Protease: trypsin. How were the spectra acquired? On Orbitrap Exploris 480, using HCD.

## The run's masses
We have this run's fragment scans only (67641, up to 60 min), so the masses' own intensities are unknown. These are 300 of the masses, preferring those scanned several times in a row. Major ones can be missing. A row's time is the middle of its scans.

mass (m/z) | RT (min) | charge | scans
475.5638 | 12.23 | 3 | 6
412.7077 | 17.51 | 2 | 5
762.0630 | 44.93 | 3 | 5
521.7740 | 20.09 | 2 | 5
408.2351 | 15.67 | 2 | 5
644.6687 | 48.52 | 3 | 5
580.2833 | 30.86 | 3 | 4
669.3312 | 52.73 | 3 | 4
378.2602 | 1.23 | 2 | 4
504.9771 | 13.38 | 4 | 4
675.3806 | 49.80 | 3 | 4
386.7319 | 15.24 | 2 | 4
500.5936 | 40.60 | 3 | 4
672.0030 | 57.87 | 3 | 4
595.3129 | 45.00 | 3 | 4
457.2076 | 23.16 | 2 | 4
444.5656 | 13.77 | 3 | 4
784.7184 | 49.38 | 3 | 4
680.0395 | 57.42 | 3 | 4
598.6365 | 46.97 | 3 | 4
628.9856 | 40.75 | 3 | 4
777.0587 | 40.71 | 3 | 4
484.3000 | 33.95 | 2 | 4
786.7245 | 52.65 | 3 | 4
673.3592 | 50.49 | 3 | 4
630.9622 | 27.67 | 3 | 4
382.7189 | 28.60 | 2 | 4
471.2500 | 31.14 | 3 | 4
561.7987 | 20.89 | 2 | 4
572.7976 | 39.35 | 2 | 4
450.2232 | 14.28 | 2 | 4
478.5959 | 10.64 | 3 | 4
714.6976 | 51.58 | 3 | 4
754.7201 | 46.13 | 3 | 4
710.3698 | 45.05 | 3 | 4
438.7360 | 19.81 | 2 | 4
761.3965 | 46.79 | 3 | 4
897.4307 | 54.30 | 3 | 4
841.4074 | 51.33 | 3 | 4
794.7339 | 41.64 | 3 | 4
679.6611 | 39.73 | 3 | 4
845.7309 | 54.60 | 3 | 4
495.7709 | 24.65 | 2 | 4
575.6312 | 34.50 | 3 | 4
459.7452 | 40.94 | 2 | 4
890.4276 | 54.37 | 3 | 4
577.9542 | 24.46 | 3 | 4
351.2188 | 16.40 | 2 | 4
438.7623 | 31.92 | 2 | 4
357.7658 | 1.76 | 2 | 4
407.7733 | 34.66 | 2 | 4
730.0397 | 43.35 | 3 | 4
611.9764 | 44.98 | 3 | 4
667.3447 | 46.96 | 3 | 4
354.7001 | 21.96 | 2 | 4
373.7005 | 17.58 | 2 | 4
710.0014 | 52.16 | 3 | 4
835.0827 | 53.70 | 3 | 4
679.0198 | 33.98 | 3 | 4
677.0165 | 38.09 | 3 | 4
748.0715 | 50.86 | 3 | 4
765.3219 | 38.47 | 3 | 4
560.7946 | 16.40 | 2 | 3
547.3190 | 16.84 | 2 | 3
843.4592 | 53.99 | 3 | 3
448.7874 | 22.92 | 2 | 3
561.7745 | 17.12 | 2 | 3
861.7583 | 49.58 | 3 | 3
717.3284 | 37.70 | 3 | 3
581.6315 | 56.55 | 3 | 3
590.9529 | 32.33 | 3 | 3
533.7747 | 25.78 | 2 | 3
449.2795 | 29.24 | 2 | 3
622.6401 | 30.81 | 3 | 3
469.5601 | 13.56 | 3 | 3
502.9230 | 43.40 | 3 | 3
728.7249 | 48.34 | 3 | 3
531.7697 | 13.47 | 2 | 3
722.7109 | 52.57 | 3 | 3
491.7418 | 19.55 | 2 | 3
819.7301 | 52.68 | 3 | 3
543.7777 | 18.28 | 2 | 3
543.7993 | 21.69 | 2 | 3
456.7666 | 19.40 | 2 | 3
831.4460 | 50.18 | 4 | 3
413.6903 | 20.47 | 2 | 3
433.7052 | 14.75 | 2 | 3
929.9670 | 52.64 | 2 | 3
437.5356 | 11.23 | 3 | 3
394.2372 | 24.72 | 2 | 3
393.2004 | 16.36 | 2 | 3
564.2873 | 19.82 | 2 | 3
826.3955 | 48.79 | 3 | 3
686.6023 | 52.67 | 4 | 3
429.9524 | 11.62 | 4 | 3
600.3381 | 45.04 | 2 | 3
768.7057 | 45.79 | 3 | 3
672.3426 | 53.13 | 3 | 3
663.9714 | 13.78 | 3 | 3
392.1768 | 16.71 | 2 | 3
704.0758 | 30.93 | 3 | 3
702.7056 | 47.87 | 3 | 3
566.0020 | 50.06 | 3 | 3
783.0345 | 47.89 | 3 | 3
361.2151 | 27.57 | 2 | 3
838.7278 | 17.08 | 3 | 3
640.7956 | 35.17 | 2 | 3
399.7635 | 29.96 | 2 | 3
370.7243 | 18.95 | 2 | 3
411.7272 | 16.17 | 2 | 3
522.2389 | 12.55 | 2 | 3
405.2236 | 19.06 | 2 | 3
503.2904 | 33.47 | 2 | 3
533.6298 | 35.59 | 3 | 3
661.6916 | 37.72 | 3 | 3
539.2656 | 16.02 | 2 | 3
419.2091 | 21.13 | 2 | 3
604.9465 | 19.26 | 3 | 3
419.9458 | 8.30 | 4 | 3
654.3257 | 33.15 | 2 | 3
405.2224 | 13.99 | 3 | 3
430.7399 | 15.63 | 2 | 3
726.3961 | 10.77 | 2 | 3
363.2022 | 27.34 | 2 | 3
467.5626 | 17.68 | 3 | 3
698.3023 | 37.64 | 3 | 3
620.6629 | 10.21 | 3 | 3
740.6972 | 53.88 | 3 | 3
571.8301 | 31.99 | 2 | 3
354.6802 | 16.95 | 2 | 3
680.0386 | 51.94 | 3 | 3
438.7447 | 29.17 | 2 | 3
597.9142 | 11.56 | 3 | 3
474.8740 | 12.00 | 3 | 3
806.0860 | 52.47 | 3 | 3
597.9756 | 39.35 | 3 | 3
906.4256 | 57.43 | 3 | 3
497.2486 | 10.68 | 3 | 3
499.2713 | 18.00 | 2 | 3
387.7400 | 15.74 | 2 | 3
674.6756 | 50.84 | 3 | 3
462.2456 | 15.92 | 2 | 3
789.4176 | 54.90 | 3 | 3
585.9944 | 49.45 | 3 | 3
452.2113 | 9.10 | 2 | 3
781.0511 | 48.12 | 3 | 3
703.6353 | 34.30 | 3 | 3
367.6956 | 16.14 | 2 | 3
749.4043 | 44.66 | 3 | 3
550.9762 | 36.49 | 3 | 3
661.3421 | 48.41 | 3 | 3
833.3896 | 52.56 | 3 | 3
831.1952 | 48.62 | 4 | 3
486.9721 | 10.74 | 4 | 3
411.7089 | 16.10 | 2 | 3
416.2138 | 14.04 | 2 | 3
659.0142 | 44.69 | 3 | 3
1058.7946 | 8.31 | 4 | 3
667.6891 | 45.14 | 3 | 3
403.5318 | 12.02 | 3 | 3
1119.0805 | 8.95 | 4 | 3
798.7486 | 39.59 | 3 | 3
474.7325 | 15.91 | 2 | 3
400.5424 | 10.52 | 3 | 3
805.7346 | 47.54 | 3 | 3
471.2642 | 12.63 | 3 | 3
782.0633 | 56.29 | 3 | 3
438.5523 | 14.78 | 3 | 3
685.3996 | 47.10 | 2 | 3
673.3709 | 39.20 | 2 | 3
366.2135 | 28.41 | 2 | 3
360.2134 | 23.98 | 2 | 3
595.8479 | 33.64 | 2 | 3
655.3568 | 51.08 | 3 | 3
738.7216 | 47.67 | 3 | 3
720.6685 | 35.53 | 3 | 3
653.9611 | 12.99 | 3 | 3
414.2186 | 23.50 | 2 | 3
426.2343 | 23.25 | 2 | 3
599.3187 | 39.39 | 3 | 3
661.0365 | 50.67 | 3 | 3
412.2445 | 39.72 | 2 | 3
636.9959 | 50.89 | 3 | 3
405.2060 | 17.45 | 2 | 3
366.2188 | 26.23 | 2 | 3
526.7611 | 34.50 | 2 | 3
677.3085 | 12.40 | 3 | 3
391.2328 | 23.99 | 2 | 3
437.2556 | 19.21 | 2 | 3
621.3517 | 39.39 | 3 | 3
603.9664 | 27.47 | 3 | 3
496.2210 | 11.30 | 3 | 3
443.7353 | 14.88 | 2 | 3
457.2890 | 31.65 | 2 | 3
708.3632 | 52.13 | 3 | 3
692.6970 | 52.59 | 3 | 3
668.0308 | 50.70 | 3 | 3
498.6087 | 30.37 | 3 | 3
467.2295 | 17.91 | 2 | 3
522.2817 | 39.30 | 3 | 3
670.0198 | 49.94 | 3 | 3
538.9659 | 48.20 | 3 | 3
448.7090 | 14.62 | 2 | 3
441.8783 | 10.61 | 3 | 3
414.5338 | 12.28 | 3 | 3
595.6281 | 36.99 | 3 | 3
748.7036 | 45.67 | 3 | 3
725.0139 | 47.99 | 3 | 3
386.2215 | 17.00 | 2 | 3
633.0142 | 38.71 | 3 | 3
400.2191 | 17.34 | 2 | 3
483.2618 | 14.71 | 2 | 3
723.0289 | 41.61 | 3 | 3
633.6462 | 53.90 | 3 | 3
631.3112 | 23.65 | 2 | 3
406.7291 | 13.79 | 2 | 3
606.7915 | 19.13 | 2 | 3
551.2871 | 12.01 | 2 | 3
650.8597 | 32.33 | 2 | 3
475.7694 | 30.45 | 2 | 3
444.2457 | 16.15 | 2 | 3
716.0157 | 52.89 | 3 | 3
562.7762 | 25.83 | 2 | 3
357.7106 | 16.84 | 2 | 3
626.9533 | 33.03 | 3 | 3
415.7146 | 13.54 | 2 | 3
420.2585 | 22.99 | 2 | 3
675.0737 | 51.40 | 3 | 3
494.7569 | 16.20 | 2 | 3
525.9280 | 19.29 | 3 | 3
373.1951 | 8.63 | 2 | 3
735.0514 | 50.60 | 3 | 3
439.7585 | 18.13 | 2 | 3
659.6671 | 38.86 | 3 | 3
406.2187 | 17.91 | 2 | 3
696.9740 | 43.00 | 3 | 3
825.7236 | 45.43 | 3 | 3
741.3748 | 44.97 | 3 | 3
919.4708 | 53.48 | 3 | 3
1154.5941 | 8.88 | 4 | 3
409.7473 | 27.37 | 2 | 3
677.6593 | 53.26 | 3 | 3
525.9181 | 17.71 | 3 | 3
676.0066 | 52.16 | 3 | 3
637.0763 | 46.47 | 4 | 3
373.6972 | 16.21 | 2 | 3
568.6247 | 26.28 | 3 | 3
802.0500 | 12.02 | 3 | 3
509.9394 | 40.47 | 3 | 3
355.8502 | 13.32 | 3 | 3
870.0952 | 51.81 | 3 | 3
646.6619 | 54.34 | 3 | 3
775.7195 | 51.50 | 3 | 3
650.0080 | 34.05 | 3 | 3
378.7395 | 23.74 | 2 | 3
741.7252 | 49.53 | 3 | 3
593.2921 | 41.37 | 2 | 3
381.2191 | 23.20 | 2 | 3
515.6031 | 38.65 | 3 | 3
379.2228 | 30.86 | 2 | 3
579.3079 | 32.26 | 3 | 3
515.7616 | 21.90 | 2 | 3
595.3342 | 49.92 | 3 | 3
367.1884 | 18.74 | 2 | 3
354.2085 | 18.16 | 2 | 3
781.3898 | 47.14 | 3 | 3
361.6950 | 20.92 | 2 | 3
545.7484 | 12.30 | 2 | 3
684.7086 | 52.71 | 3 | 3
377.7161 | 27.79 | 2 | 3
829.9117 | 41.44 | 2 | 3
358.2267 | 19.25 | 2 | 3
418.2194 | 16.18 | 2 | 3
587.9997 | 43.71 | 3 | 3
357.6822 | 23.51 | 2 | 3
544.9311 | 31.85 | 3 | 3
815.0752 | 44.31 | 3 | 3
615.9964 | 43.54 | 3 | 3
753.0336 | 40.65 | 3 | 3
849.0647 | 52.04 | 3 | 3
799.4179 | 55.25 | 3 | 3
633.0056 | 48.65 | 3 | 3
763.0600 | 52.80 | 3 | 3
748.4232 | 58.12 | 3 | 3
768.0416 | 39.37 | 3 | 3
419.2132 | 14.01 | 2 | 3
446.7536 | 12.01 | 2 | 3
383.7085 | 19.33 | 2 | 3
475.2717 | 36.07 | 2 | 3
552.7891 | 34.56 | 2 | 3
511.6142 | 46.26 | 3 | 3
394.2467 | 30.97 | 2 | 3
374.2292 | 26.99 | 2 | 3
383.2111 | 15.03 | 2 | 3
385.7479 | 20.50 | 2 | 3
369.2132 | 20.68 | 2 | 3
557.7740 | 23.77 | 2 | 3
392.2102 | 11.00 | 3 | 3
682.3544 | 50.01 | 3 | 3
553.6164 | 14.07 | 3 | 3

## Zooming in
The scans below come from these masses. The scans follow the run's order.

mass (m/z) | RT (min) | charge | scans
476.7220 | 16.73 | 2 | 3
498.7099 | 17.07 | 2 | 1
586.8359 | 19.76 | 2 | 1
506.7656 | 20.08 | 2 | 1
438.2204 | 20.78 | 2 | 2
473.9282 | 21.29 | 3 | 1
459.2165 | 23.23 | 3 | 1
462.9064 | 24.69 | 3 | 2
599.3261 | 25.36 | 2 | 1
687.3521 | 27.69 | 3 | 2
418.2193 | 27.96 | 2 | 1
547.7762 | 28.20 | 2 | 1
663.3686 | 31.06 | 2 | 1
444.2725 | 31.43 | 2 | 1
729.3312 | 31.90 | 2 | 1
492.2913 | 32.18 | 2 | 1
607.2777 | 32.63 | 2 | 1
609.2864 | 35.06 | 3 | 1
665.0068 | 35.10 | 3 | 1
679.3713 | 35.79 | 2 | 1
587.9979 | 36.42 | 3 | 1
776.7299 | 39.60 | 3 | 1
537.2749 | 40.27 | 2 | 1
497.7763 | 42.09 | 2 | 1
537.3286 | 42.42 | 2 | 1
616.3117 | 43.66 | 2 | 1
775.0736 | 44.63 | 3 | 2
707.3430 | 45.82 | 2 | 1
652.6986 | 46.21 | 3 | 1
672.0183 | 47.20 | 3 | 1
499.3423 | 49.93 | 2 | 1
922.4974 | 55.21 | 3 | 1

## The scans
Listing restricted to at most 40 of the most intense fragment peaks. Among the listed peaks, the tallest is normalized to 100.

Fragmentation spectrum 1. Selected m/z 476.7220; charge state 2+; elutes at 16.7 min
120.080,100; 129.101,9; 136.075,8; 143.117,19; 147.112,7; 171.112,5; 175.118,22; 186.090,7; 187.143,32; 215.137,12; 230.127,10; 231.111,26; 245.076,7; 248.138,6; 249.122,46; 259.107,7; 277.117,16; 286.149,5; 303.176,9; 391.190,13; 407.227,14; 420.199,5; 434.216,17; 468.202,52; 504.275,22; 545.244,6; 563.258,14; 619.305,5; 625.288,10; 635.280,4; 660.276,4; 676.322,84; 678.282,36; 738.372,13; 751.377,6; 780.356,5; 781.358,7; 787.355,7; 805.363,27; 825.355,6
Suggested sequence: FEGDISER
ID confidence: 99%
Alternatives: none close
Identified fragments: 120.080: immonium F | 175.118: y1 | 249.122: a2 | 259.107: b2-18 | 277.117: b2 | 286.149: y2-18 | 391.190: y3 | 468.202: p-17^2 | 504.275: y4 | 619.305: y5 | 676.322: y6 | 787.355: y7-18 | 805.363: y7

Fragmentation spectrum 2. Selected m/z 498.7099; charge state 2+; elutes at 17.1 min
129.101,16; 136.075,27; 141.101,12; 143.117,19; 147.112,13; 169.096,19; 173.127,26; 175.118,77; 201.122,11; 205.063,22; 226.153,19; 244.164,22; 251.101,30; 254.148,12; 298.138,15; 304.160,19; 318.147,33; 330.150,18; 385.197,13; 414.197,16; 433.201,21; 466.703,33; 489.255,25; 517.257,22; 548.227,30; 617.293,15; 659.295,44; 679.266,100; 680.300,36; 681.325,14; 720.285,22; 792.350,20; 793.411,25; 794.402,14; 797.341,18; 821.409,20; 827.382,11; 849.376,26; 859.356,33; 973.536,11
Suggested sequence: M[+15.9949]GIMDEER
ID confidence: 99%
Alternatives: none close
Identified fragments: 175.118: y1 | 205.063: b2 | 254.148: b3-64 | 304.160: y2 | 318.147: b3 | 433.201: y3 | 548.227: y4 | 679.266: y5 | 792.350: y6 | 849.376: y7

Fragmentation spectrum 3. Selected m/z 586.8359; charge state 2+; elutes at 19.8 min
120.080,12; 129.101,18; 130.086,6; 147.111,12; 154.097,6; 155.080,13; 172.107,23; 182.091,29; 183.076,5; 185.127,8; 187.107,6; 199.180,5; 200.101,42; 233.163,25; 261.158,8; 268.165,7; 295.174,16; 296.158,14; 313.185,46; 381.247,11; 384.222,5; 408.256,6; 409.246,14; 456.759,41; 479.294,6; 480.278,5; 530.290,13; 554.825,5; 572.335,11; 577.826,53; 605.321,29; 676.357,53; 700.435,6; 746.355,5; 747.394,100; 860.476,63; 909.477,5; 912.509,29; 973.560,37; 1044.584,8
Suggested sequence: QAIIAAGSQSVK
ID confidence: 99%
Alternatives: none close
Identified fragments: 129.101: y1-18 | 130.086: y1-17 | 147.111: y1 | 172.107: a2 | 182.091: b2-18 | 183.076: b2-17 | 185.127: internal-AI | 187.107: internal-SV | 200.101: b2 | 295.174: b3-18 | 296.158: b3-17 | 313.185: b3 | 408.256: b4-18 | 409.246: b4-17 | 479.294: b5-18 | 480.278: b5-17 | 530.290: y5-18 | 577.826: p-18^2 | 605.321: y6 | 676.357: y7 | 747.394: y8 | 860.476: y9 | 909.477: b10-18 | 973.560: y10

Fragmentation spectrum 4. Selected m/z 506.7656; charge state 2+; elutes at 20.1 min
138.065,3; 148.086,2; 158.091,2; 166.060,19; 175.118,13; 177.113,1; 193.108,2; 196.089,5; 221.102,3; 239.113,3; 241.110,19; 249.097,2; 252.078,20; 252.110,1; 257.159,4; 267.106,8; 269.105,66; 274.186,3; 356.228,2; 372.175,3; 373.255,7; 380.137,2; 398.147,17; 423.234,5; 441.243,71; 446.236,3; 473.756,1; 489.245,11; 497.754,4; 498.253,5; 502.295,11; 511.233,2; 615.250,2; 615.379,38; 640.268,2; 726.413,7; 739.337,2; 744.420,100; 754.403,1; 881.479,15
Suggested sequence: MHELEVVR
ID confidence: 99%
Alternatives: none close
Identified fragments: 158.091: y1-17 | 175.118: y1 | 239.113: internal-HE-28 | 241.110: a2 | 249.097: internal-HE-18 | 257.159: y2-17 | 267.106: internal-HE | 269.105: b2 | 274.186: y2 | 356.228: y3-17 | 372.175: internal-ELE | 373.255: y3 | 380.137: b3-18 | 398.147: b3 | 441.243: y7^2 | 497.754: p-18^2 | 498.253: p-17^2 | 502.295: y4 | 511.233: b4 | 615.379: y5 | 640.268: b5 | 726.413: y6-18 | 739.337: b6 | 744.420: y6 | 881.479: y7

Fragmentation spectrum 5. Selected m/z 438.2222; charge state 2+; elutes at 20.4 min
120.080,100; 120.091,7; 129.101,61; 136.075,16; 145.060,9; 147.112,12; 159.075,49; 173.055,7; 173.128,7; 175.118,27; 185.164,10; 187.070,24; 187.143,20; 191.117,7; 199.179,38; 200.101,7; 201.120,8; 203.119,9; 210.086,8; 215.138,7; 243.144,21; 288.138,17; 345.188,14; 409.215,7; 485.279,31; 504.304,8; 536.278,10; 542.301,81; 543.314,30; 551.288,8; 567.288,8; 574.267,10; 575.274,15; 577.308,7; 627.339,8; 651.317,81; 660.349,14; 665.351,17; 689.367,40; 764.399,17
Suggested sequence: DAFGPNVR
ID confidence: 60%
Alternatives: something unlisted - 40%
Identified fragments: 120.080: immonium F | 159.075: a2 | 175.118: y1 | 187.070: b2 | 243.144: y4^2 | 345.188: y6^2 | 485.279: y4 | 542.301: y5 | 689.367: y6

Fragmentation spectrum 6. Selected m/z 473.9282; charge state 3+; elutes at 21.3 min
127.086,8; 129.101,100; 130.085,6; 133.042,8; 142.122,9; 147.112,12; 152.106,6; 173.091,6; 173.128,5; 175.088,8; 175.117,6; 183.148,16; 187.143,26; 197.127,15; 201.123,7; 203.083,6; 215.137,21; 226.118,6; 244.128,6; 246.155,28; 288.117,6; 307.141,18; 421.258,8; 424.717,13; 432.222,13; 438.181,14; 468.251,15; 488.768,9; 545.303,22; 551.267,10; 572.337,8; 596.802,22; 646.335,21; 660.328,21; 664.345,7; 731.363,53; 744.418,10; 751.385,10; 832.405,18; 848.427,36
Suggested sequence: KVTDKPSLLMC[+57.0215]K
ID confidence: 99%
Alternatives: none close
Identified fragments: 129.101: y1-18 | 130.085: y1-17 | 133.042: immonium C(cam) | 147.112: y1 | 307.141: y2 | 424.717: y7^2 | 438.181: y3 | 468.251: p-17^3 | 488.768: y8^2 | 551.267: y4 | 572.337: b5 | 596.802: y10^2 | 646.335: y11^2 | 664.345: y5 | 751.385: y6 | 848.427: y7

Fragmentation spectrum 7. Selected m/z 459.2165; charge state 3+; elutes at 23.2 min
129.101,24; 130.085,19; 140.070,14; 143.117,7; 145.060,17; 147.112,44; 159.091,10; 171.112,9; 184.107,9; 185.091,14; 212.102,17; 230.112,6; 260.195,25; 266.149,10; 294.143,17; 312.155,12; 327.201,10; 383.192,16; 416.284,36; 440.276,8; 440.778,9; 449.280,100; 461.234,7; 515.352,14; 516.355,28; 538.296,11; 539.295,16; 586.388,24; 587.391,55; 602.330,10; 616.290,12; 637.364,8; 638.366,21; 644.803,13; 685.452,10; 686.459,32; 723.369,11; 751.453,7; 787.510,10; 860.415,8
Suggested sequence: SGGGWAHYVGQEK
ID confidence: 99%
Alternatives: none close
Identified fragments: 129.101: y1-18 | 130.085: y1-17 | 145.060: b2 | 147.112: y1 | 159.091: immonium W | 461.234: y4 | 616.290: y11^2 | 644.803: y12^2 | 723.369: y6 | 860.415: y7

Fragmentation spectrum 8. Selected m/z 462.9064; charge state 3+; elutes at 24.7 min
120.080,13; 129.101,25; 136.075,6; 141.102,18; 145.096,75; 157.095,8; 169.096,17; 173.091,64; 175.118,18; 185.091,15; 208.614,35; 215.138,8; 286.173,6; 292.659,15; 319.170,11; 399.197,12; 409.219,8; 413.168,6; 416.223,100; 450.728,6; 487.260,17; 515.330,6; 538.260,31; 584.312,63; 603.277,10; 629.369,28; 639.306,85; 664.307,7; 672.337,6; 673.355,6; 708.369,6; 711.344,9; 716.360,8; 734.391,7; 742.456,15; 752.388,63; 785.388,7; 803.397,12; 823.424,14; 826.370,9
Suggested sequence: MKLN[+0.9840]DLSPAPGSR
ID confidence: 95%
Alternatives: none close
Identified fragments: 175.118: y1 | 208.614: y4^2 | 292.659: y6^2 | 319.170: y3 | 399.197: y4-17 | 416.223: y4 | 450.728: b8^2 | 487.260: y5 | 584.312: y6 | 603.277: b5 | 716.360: b6 | 785.388: b7-18 | 803.397: b7

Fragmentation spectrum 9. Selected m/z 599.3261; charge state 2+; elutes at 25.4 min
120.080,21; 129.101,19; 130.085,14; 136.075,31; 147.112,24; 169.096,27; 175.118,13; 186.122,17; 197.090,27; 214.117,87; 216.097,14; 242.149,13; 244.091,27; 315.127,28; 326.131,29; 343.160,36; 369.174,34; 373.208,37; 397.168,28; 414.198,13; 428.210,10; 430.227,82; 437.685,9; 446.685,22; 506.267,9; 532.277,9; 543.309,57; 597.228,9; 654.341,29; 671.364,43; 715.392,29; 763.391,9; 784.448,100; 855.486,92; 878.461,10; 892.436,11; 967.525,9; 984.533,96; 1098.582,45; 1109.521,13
Suggested sequence: VNEALQLGPEK
ID confidence: 99%
Alternatives: none close
Identified fragments: 129.101: y1-18 | 130.085: y1-17 | 147.112: y1 | 186.122: a2 | 197.090: b2-17 | 214.117: b2 | 216.097: internal-NE-28 | 242.149: internal-LQ | 244.091: internal-NE | 315.127: internal-NEA | 326.131: b3-17 | 343.160: b3 | 373.208: y3 | 397.168: b4-17 | 414.198: b4 | 428.210: internal-NEAL | 430.227: y4 | 543.309: y5 | 654.341: y6-17 | 671.364: y6 | 784.448: y7 | 855.486: y8 | 984.533: y9 | 1098.582: y10

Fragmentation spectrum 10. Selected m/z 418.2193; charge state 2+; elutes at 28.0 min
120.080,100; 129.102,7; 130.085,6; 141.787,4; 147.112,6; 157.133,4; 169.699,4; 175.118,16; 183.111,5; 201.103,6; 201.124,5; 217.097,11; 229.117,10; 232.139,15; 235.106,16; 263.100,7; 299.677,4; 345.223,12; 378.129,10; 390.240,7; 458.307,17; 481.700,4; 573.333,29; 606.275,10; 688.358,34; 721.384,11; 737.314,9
Suggested sequence: FDDLIGR
ID confidence: 99%
Alternatives: none close
Identified fragments: 120.080: immonium F | 175.118: y1 | 201.124: internal-DL-28 | 229.117: internal-DL | 232.139: y2 | 235.106: a2 | 263.100: b2 | 345.223: y3 | 378.129: b3 | 458.307: y4 | 573.333: y5 | 688.358: y6

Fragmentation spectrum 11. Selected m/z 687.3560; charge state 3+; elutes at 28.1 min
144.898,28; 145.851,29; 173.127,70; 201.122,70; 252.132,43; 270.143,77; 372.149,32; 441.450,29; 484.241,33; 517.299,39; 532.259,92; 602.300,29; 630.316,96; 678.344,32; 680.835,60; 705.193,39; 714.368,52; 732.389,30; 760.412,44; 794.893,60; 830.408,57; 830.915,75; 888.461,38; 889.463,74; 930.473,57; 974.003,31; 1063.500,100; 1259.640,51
Suggested sequence: ISSIADITPVPHN[+0.9840]GC[+57.0215]RPPK
ID confidence: 85%
Alternatives: something unlisted - 15%
Identified fragments: 173.127: a2 | 201.122: b2 | 270.143: b3-18 | 532.259: y9^2 | 630.316: y11^2 | 680.835: y12^2 | 714.368: y6 | 794.893: y14^2 | 830.408: y15^2 | 830.915: y15^2 13C | 930.473: y17^2 | 974.003: y18^2 | 1063.500: y9 | 1259.640: y11

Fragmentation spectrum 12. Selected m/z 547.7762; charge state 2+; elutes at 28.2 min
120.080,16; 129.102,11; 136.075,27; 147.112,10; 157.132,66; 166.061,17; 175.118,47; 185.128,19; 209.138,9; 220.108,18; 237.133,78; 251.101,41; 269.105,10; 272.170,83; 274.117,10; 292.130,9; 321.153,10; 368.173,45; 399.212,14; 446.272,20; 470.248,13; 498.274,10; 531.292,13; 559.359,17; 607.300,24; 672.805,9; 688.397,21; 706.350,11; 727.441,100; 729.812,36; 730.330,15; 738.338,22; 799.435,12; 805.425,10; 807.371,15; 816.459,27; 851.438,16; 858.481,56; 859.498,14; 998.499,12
Suggested sequence: DYQELALSR
ID confidence: 90%
Alternatives: none close
Identified fragments: 136.075: immonium Y | 175.118: y1 | 251.101: a2 | 446.272: y4 | 559.359: y5 | 688.397: y6 | 799.435: y7-17 | 816.459: y7

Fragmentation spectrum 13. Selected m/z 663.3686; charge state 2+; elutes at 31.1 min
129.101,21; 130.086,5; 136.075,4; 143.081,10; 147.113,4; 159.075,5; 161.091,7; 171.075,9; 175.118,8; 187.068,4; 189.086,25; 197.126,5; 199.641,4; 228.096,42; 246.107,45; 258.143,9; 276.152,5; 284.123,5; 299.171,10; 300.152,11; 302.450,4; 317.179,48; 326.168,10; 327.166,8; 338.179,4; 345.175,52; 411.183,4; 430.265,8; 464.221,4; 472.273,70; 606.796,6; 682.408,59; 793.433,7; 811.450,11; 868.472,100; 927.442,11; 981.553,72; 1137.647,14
Suggested sequence: STGVIGEPLPVEK
ID confidence: 99%
Alternatives: none close
Identified fragments: 129.101: y1-18 | 130.086: y1-17 | 147.113: y1 | 159.075: internal-TG | 161.091: a2 | 171.075: b2-18 | 189.086: b2 | 197.126: internal-PV | 228.096: b3-18 | 246.107: b3 | 258.143: y2-18 | 276.152: y2 | 284.123: internal-GEP | 300.152: internal-IGE | 317.179: a4 | 326.168: internal-PVE | 327.166: b4-18 | 345.175: b4 | 472.273: y4 | 682.408: y6 | 793.433: y7-18 | 811.450: y7 | 868.472: y8 | 981.553: y9 | 1137.647: y11

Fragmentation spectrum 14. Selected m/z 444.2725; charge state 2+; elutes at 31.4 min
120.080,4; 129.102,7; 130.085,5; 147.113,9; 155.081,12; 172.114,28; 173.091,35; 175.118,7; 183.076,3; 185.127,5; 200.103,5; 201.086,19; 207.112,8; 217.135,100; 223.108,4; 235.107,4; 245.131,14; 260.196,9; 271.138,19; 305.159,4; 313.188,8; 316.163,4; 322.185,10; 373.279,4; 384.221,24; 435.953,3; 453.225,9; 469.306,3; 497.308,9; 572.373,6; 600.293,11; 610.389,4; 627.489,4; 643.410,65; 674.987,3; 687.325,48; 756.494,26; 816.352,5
Suggested sequence: MLAQALIK
ID confidence: 99%
Alternatives: none close
Identified fragments: 129.102: y1-18 | 130.085: y1-17 | 147.113: y1 | 185.127: internal-LA | 200.103: internal-AQ | 217.135: a2 | 245.131: b2 | 260.196: y2 | 271.138: internal-AQA | 313.188: internal-LAQ | 316.163: b3 | 373.279: y3 | 384.221: internal-LAQA | 572.373: y5 | 643.410: y6 | 756.494: y7

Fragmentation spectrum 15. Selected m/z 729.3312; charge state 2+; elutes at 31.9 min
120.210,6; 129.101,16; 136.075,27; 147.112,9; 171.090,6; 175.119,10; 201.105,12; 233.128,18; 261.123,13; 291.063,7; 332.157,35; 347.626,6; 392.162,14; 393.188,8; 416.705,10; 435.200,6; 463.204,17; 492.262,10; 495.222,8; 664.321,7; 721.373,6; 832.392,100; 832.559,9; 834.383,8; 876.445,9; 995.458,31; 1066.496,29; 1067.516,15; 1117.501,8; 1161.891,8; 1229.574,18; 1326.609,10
Suggested sequence: MPYAYPQDVSMR
ID confidence: 99%
Alternatives: none close
Identified fragments: 136.075: immonium Y | 175.119: y1 | 201.105: a2 | 233.128: internal-PY-28 | 261.123: internal-PY | 332.157: internal-PYA | 392.162: b3 | 393.188: y3 | 416.705: y7^2 | 463.204: b4 | 492.262: y4 | 495.222: internal-PYAY | 832.392: y7 | 995.458: y8 | 1066.496: y9 | 1229.574: y10 | 1326.609: y11

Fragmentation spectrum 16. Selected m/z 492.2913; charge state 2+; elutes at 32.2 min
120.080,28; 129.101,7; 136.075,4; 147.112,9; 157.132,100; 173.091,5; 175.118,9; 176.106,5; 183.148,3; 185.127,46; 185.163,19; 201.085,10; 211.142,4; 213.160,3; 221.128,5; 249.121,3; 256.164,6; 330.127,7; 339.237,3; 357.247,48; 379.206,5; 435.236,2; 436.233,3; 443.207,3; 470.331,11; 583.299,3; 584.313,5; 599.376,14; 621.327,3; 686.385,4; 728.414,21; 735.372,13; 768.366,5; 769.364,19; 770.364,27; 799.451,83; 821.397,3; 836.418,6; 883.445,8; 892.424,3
Suggested sequence: ALAEELPLK
ID confidence: 99%
Alternatives: none close
Identified fragments: 129.101: y1-18 | 147.112: y1 | 157.132: a2 | 173.091: internal-AE-28 | 183.148: internal-LP-28 | 185.127: b2 | 201.085: internal-AE | 211.142: internal-LP | 256.164: b3 | 330.127: internal-AEE | 339.237: y3-18 | 357.247: y3 | 470.331: y4 | 599.376: y5 | 728.414: y6 | 799.451: y7

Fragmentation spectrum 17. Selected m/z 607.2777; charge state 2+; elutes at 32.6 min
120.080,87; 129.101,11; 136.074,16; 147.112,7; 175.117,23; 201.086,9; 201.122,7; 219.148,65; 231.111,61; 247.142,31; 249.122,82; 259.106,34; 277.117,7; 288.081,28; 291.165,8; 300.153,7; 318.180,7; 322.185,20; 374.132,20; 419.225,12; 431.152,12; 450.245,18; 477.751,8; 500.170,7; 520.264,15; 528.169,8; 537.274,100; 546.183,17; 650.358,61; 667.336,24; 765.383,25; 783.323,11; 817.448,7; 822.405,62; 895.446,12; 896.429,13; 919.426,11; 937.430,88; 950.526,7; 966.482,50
Suggested sequence: EFDGDISQFR
ID confidence: 99%
Alternatives: none close
Identified fragments: 120.080: immonium F | 175.117: y1 | 201.122: internal-IS | 249.122: a2 | 259.106: b2-18 | 277.117: b2 | 288.081: internal-DGD | 322.185: y2 | 374.132: b3-18 | 431.152: b4-18 | 450.245: y3 | 537.274: y4 | 546.183: b5-18 | 650.358: y5 | 765.383: y6 | 822.405: y7 | 919.426: y8-18 | 937.430: y8

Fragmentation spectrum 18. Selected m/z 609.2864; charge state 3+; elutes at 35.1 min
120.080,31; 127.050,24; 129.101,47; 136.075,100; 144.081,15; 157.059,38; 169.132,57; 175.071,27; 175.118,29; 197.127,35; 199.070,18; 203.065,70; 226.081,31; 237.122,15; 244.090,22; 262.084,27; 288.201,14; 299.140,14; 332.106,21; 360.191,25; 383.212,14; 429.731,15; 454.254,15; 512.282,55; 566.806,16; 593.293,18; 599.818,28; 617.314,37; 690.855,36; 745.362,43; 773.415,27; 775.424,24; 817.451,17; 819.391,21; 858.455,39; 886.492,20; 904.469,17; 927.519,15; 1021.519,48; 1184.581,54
Suggested sequence: SDENPVYYIQYAHAR
ID confidence: 99%
Alternatives: none close
Identified fragments: 136.075: immonium Y | 169.132: internal-PV-28 | 175.071: a2 | 175.118: y1 | 197.127: internal-PV | 203.065: b2 | 226.081: internal-EN-18 | 244.090: internal-EN | 332.106: b3 | 360.191: internal-PVY | 383.212: y3 | 429.731: y7^2 | 454.254: y4 | 617.314: y5 | 690.855: y11^2 | 858.455: y7 | 1021.519: y8 | 1184.581: y9

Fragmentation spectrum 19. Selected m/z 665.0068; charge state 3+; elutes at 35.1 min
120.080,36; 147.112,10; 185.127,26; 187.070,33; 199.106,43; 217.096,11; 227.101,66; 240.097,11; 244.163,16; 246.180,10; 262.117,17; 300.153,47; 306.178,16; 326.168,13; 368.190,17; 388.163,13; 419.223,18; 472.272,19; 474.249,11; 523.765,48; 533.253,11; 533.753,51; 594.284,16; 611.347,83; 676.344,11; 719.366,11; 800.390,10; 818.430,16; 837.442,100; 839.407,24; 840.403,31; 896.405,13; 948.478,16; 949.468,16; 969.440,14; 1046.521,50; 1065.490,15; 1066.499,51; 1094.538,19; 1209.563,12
Suggested sequence: GEILGGMAAVEQPEPAAQPK
ID confidence: 90%
Alternatives: none close
Identified fragments: 147.112: y1 | 187.070: b2 | 244.163: y2 | 300.153: b3 | 306.178: y6^2 | 368.190: internal-PAAQ | 419.223: y8^2 | 474.249: y9-18^2 | 594.284: internal-PEPAAQ | 611.347: y6 | 800.390: b9 | 837.442: y8 | 948.478: y9-17 | 1094.538: y10

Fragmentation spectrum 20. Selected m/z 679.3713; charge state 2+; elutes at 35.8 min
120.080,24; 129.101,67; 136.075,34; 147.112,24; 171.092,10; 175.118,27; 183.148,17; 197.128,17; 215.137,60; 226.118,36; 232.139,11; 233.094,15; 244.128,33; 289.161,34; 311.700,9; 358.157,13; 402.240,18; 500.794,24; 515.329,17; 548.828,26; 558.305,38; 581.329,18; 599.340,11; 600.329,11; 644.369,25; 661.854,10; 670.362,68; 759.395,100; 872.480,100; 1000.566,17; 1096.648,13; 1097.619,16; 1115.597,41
Suggested sequence: EIDKLDEIIGGR
ID confidence: 99%
Alternatives: none close
Identified fragments: 175.118: y1 | 215.137: a2 | 232.139: y2 | 244.128: internal-DK | 289.161: y3 | 358.157: b3 | 402.240: y4 | 500.794: y9^2 | 515.329: y5 | 558.305: y10^2 | 581.329: b5-18 | 599.340: b5 | 644.369: y6 | 670.362: p-18^2 | 759.395: y7 | 872.480: y8 | 1000.566: y9 | 1115.597: y10

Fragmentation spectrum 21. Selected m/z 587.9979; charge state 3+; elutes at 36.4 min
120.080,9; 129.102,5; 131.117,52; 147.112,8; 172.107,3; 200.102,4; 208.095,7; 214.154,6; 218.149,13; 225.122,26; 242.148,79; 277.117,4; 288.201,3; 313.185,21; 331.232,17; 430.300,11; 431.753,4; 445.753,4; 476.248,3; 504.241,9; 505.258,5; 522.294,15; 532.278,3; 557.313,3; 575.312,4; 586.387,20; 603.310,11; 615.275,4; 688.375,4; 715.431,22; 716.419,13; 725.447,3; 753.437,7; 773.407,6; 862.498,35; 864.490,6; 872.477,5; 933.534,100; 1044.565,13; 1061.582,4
Suggested sequence: RLMGVPVHVNIEEIR
ID confidence: 75%
Alternatives: something unlisted - 25%
Identified fragments: 288.201: y2 | 445.753: b8^2 | 557.313: b5 | 725.447: a7 | 753.437: b7 | 773.407: y6 | 872.477: y7

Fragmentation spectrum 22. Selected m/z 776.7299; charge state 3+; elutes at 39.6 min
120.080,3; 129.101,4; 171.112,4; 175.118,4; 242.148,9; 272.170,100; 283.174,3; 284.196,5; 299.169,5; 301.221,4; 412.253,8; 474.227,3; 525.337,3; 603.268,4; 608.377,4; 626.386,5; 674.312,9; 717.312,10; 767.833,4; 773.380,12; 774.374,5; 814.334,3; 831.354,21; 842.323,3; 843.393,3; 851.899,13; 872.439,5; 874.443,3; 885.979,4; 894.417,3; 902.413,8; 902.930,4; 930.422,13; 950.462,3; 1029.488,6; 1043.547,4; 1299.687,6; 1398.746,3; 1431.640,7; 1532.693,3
Suggested sequence: LGLQLTPGKDFEVVNNESDPR
ID confidence: 99%
Alternatives: none close
Identified fragments: 120.080: immonium F | 171.112: b2 | 175.118: y1 | 242.148: internal-LQ | 272.170: y2 | 283.174: internal-PGK | 284.196: b3 | 299.169: internal-GLQ | 412.253: b4 | 474.227: y4 | 525.337: b5 | 603.268: y5 | 608.377: b6-18 | 626.386: b6 | 674.312: internal-PGKDFE | 717.312: y6 | 814.334: y7-17 | 831.354: y7 | 843.393: y15-17^2 | 851.899: y15^2 | 930.422: y8 | 1029.488: y9 | 1299.687: b12 | 1398.746: b13

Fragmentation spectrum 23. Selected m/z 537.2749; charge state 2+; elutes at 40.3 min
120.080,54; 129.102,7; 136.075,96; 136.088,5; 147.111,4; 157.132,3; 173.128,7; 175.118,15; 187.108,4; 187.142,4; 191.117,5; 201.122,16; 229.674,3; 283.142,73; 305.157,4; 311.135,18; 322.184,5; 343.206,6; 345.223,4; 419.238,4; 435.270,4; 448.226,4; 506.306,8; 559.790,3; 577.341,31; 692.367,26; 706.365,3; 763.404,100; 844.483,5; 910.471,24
Suggested sequence: YFADAALFR
ID confidence: 99%
Alternatives: none close
Identified fragments: 120.080: immonium F | 136.075: immonium Y | 175.118: y1 | 283.142: a2 | 305.157: y2-17 | 311.135: b2 | 322.184: y2 | 435.270: y3 | 506.306: y4 | 577.341: y5 | 692.367: y6 | 763.404: y7 | 910.471: y8

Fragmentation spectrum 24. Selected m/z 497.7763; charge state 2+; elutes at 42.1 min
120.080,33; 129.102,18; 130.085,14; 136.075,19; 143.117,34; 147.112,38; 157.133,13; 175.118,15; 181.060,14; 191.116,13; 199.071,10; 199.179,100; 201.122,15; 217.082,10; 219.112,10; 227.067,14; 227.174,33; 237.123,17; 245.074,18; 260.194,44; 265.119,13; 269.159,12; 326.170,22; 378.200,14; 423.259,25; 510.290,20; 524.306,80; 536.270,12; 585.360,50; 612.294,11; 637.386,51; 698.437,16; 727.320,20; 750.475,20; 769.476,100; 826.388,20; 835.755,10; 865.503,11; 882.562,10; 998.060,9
Suggested sequence: EDLLTYLK
ID confidence: 99%
Alternatives: none close
Identified fragments: 129.102: y1-18 | 130.085: y1-17 | 136.075: immonium Y | 147.112: y1 | 217.082: a2 | 227.067: b2-18 | 245.074: b2 | 260.194: y2 | 378.200: internal-LTY | 423.259: y3 | 524.306: y4 | 637.386: y5 | 750.475: y6 | 865.503: y7

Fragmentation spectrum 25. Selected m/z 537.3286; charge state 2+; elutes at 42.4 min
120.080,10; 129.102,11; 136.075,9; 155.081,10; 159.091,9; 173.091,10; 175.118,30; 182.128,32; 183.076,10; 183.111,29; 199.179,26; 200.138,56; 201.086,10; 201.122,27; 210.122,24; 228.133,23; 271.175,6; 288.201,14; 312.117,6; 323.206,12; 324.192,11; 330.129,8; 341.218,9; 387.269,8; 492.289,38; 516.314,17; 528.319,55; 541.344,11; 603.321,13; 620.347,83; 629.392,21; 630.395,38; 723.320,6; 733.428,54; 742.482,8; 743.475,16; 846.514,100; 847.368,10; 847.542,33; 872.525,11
Suggested sequence: QVLIQGFLR
ID confidence: 99%
Alternatives: none close
Identified fragments: 120.080: immonium F | 175.118: y1 | 200.138: a2 | 210.122: b2-18 | 228.133: b2 | 271.175: y2-17 | 288.201: y2 | 323.206: b3-18 | 324.192: b3-17 | 341.218: b3 | 492.289: y4 | 528.319: p-18^2 | 603.321: y5-17 | 620.347: y5 | 733.428: y6 | 846.514: y7

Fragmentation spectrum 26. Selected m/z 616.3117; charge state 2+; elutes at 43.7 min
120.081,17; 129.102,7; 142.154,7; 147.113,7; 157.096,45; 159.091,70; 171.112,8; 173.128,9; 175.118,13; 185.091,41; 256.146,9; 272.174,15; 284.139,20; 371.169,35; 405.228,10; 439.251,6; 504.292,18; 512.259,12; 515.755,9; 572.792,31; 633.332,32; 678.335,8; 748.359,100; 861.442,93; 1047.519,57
Suggested sequence: SPWLDEVMVR
ID confidence: 99%
Alternatives: none close
Identified fragments: 157.096: a2 | 159.091: immonium W | 175.118: y1 | 185.091: b2 | 284.139: internal-PW | 371.169: b3 | 405.228: y3 | 504.292: y4 | 515.755: y8-17^2 | 572.792: y9^2 | 633.332: y5 | 748.359: y6 | 861.442: y7 | 1047.519: y8

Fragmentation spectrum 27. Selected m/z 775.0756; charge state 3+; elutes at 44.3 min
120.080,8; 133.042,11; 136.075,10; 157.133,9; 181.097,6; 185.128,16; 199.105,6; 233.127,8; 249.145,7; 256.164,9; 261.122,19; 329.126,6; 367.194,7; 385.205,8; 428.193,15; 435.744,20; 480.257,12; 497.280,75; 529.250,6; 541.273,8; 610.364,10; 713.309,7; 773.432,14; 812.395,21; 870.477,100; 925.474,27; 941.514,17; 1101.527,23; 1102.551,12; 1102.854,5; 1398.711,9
Suggested sequence: ALAEPC[+57.0215]AVLPTVC[+57.0215]APYIPPQR
ID confidence: 90%
Alternatives: none close
Identified fragments: 133.042: immonium C(cam) | 136.075: immonium Y | 157.133: a2 | 181.097: internal-PT-18 | 185.128: b2 | 199.105: internal-PT | 233.127: internal-PY-28 | 249.145: y4^2 | 256.164: b3 | 261.122: internal-PY | 329.126: internal-PC[+57.0215]A | 367.194: b4-18 | 385.205: b4 | 428.193: internal-PC[+57.0215]AV | 435.744: y7^2 | 480.257: y4-17 | 497.280: y4 | 541.273: internal-PC[+57.0215]AVL | 610.364: y5 | 773.432: y6 | 812.395: b8 | 870.477: y7 | 925.474: b9 | 941.514: y8 | 1398.711: y12

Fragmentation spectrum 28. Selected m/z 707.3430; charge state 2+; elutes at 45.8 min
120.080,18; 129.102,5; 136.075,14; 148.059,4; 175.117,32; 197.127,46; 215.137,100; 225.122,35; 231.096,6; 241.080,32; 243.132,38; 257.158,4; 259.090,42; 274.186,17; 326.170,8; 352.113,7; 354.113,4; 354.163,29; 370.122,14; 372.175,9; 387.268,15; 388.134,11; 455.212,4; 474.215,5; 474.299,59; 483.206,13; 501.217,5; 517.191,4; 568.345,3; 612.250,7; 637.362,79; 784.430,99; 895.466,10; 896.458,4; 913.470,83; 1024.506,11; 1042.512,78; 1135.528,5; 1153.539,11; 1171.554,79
Suggested sequence: ELEEEFYSLVR
ID confidence: 90%
Alternatives: none close
Identified fragments: 120.080: immonium F | 136.075: immonium Y | 175.117: y1 | 215.137: a2 | 225.122: b2-18 | 231.096: internal-EE-28 | 241.080: internal-EE-18 | 243.132: b2 | 257.158: y2-17 | 259.090: internal-EE | 274.186: y2 | 354.163: b3-18 | 370.122: internal-EEE-18 | 372.175: b3 | 387.268: y3 | 388.134: internal-EEE | 474.299: y4 | 483.206: b4-18 | 501.217: b4 | 612.250: b5-18 | 637.362: y5 | 784.430: y6 | 895.466: y7-18 | 913.470: y7 | 1024.506: y8-18 | 1042.512: y8 | 1153.539: y9-18 | 1171.554: y9

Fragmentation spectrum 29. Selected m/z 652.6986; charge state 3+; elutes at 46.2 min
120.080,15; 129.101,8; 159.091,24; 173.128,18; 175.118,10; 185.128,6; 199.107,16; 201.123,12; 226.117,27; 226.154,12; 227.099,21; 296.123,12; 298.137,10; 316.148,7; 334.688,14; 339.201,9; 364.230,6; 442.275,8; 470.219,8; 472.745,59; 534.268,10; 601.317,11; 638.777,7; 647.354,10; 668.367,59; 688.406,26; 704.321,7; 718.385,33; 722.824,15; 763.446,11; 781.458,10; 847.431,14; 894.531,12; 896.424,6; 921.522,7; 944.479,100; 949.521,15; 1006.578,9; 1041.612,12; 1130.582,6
Suggested sequence: HILIATGGWPQIPEIPGR picked at isotope +1
ID confidence: 90%
Alternatives: none close
Identified fragments: 159.091: immonium W | 175.118: y1 | 334.688: y6^2 | 339.201: internal-PQI | 364.230: b3 | 442.275: y4 | 668.367: y6 | 688.406: b7-18 | 763.446: b8 | 781.458: y7 | 921.522: a9 | 949.521: b9 | 1006.578: y9

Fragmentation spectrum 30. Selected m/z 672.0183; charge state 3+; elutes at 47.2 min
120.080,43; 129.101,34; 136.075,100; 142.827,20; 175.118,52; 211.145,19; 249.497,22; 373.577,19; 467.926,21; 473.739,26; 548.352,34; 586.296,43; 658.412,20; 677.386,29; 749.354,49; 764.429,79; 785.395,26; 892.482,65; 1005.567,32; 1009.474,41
Suggested sequence: YTHALYPYLQSELFIR
ID confidence: 99%
Alternatives: none close
Identified fragments: 120.080: immonium F | 136.075: immonium Y | 175.118: y1 | 548.352: y4 | 586.296: b5 | 677.386: y5 | 749.354: b6 | 764.429: y6 | 892.482: y7 | 1005.567: y8 | 1009.474: b8

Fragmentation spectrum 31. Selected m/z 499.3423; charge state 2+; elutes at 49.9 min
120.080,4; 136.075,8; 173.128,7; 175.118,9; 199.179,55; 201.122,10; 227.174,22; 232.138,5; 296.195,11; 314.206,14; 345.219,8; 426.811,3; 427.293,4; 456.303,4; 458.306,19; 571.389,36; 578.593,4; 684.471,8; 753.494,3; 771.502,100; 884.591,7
Suggested sequence: LLSILILGR
ID confidence: 99%
Alternatives: none close
Identified fragments: 173.128: internal-LS-28 | 175.118: y1 | 199.179: a2 | 201.122: internal-LS | 227.174: b2 | 232.138: y2 | 296.195: b3-18 | 314.206: b3 | 345.219: y3 | 427.293: b4 | 458.306: y4 | 571.389: y5 | 684.471: y6 | 753.494: y7-18 | 771.502: y7 | 884.591: y8

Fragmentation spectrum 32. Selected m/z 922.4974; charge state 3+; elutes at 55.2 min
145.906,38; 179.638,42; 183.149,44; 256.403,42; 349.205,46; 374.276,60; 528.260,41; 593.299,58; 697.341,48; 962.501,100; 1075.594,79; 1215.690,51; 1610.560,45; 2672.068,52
Suggested sequence: VHNELQVM[+15.9949]DPITLLAISNDALLTTK
ID confidence: 60%
Alternatives: something unlisted - 40%
Identified fragments: 349.205: y3 | 593.299: b5 | 697.341: b12^2 | 962.501: y9 | 1075.594: y10

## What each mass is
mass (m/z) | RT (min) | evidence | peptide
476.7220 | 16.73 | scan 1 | FEGDISER
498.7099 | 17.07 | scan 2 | M[+15.9949]GIMDEER
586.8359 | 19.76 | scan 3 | QAIIAAGSQSVK
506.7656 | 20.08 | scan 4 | MHELEVVR
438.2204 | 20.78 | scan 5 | DAFGPNVR (uncertain)
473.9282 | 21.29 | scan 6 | KVTDKPSLLMC[+57.0215]K
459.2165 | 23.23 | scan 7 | SGGGWAHYVGQEK
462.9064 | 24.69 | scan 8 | MKLN[+0.9840]DLSPAPGSR
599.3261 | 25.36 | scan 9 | VNEALQLGPEK
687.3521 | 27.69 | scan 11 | ISSIADITPVPHN[+0.9840]GC[+57.0215]RPPK
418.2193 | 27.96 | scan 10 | FDDLIGR
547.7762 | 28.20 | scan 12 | DYQELALSR
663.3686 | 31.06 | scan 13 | STGVIGEPLPVEK
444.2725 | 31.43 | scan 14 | MLAQALIK
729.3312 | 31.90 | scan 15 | MPYAYPQDVSMR
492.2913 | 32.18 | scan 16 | ALAEELPLK
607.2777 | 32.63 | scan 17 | EFDGDISQFR
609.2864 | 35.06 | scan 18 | SDENPVYYIQYAHAR
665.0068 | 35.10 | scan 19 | GEILGGMAAVEQPEPAAQPK
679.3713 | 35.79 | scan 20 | EIDKLDEIIGGR
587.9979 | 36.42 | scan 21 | RLMGVPVHVNIEEIR (uncertain)
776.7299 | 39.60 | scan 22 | LGLQLTPGKDFEVVNNESDPR
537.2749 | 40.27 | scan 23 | YFADAALFR
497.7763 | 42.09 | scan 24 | EDLLTYLK
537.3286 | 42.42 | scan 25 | QVLIQGFLR
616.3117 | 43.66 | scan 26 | SPWLDEVMVR
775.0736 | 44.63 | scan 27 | ALAEPC[+57.0215]AVLPTVC[+57.0215]APYIPPQR
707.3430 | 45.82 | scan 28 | ELEEEFYSLVR
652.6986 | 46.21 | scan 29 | HILIATGGWPQIPEIPGR picked at isotope +1
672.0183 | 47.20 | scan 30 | YTHALYPYLQSELFIR
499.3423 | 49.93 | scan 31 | LLSILILGR
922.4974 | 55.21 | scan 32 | VHNELQVM[+15.9949]DPITLLAISNDALLTTK (uncertain)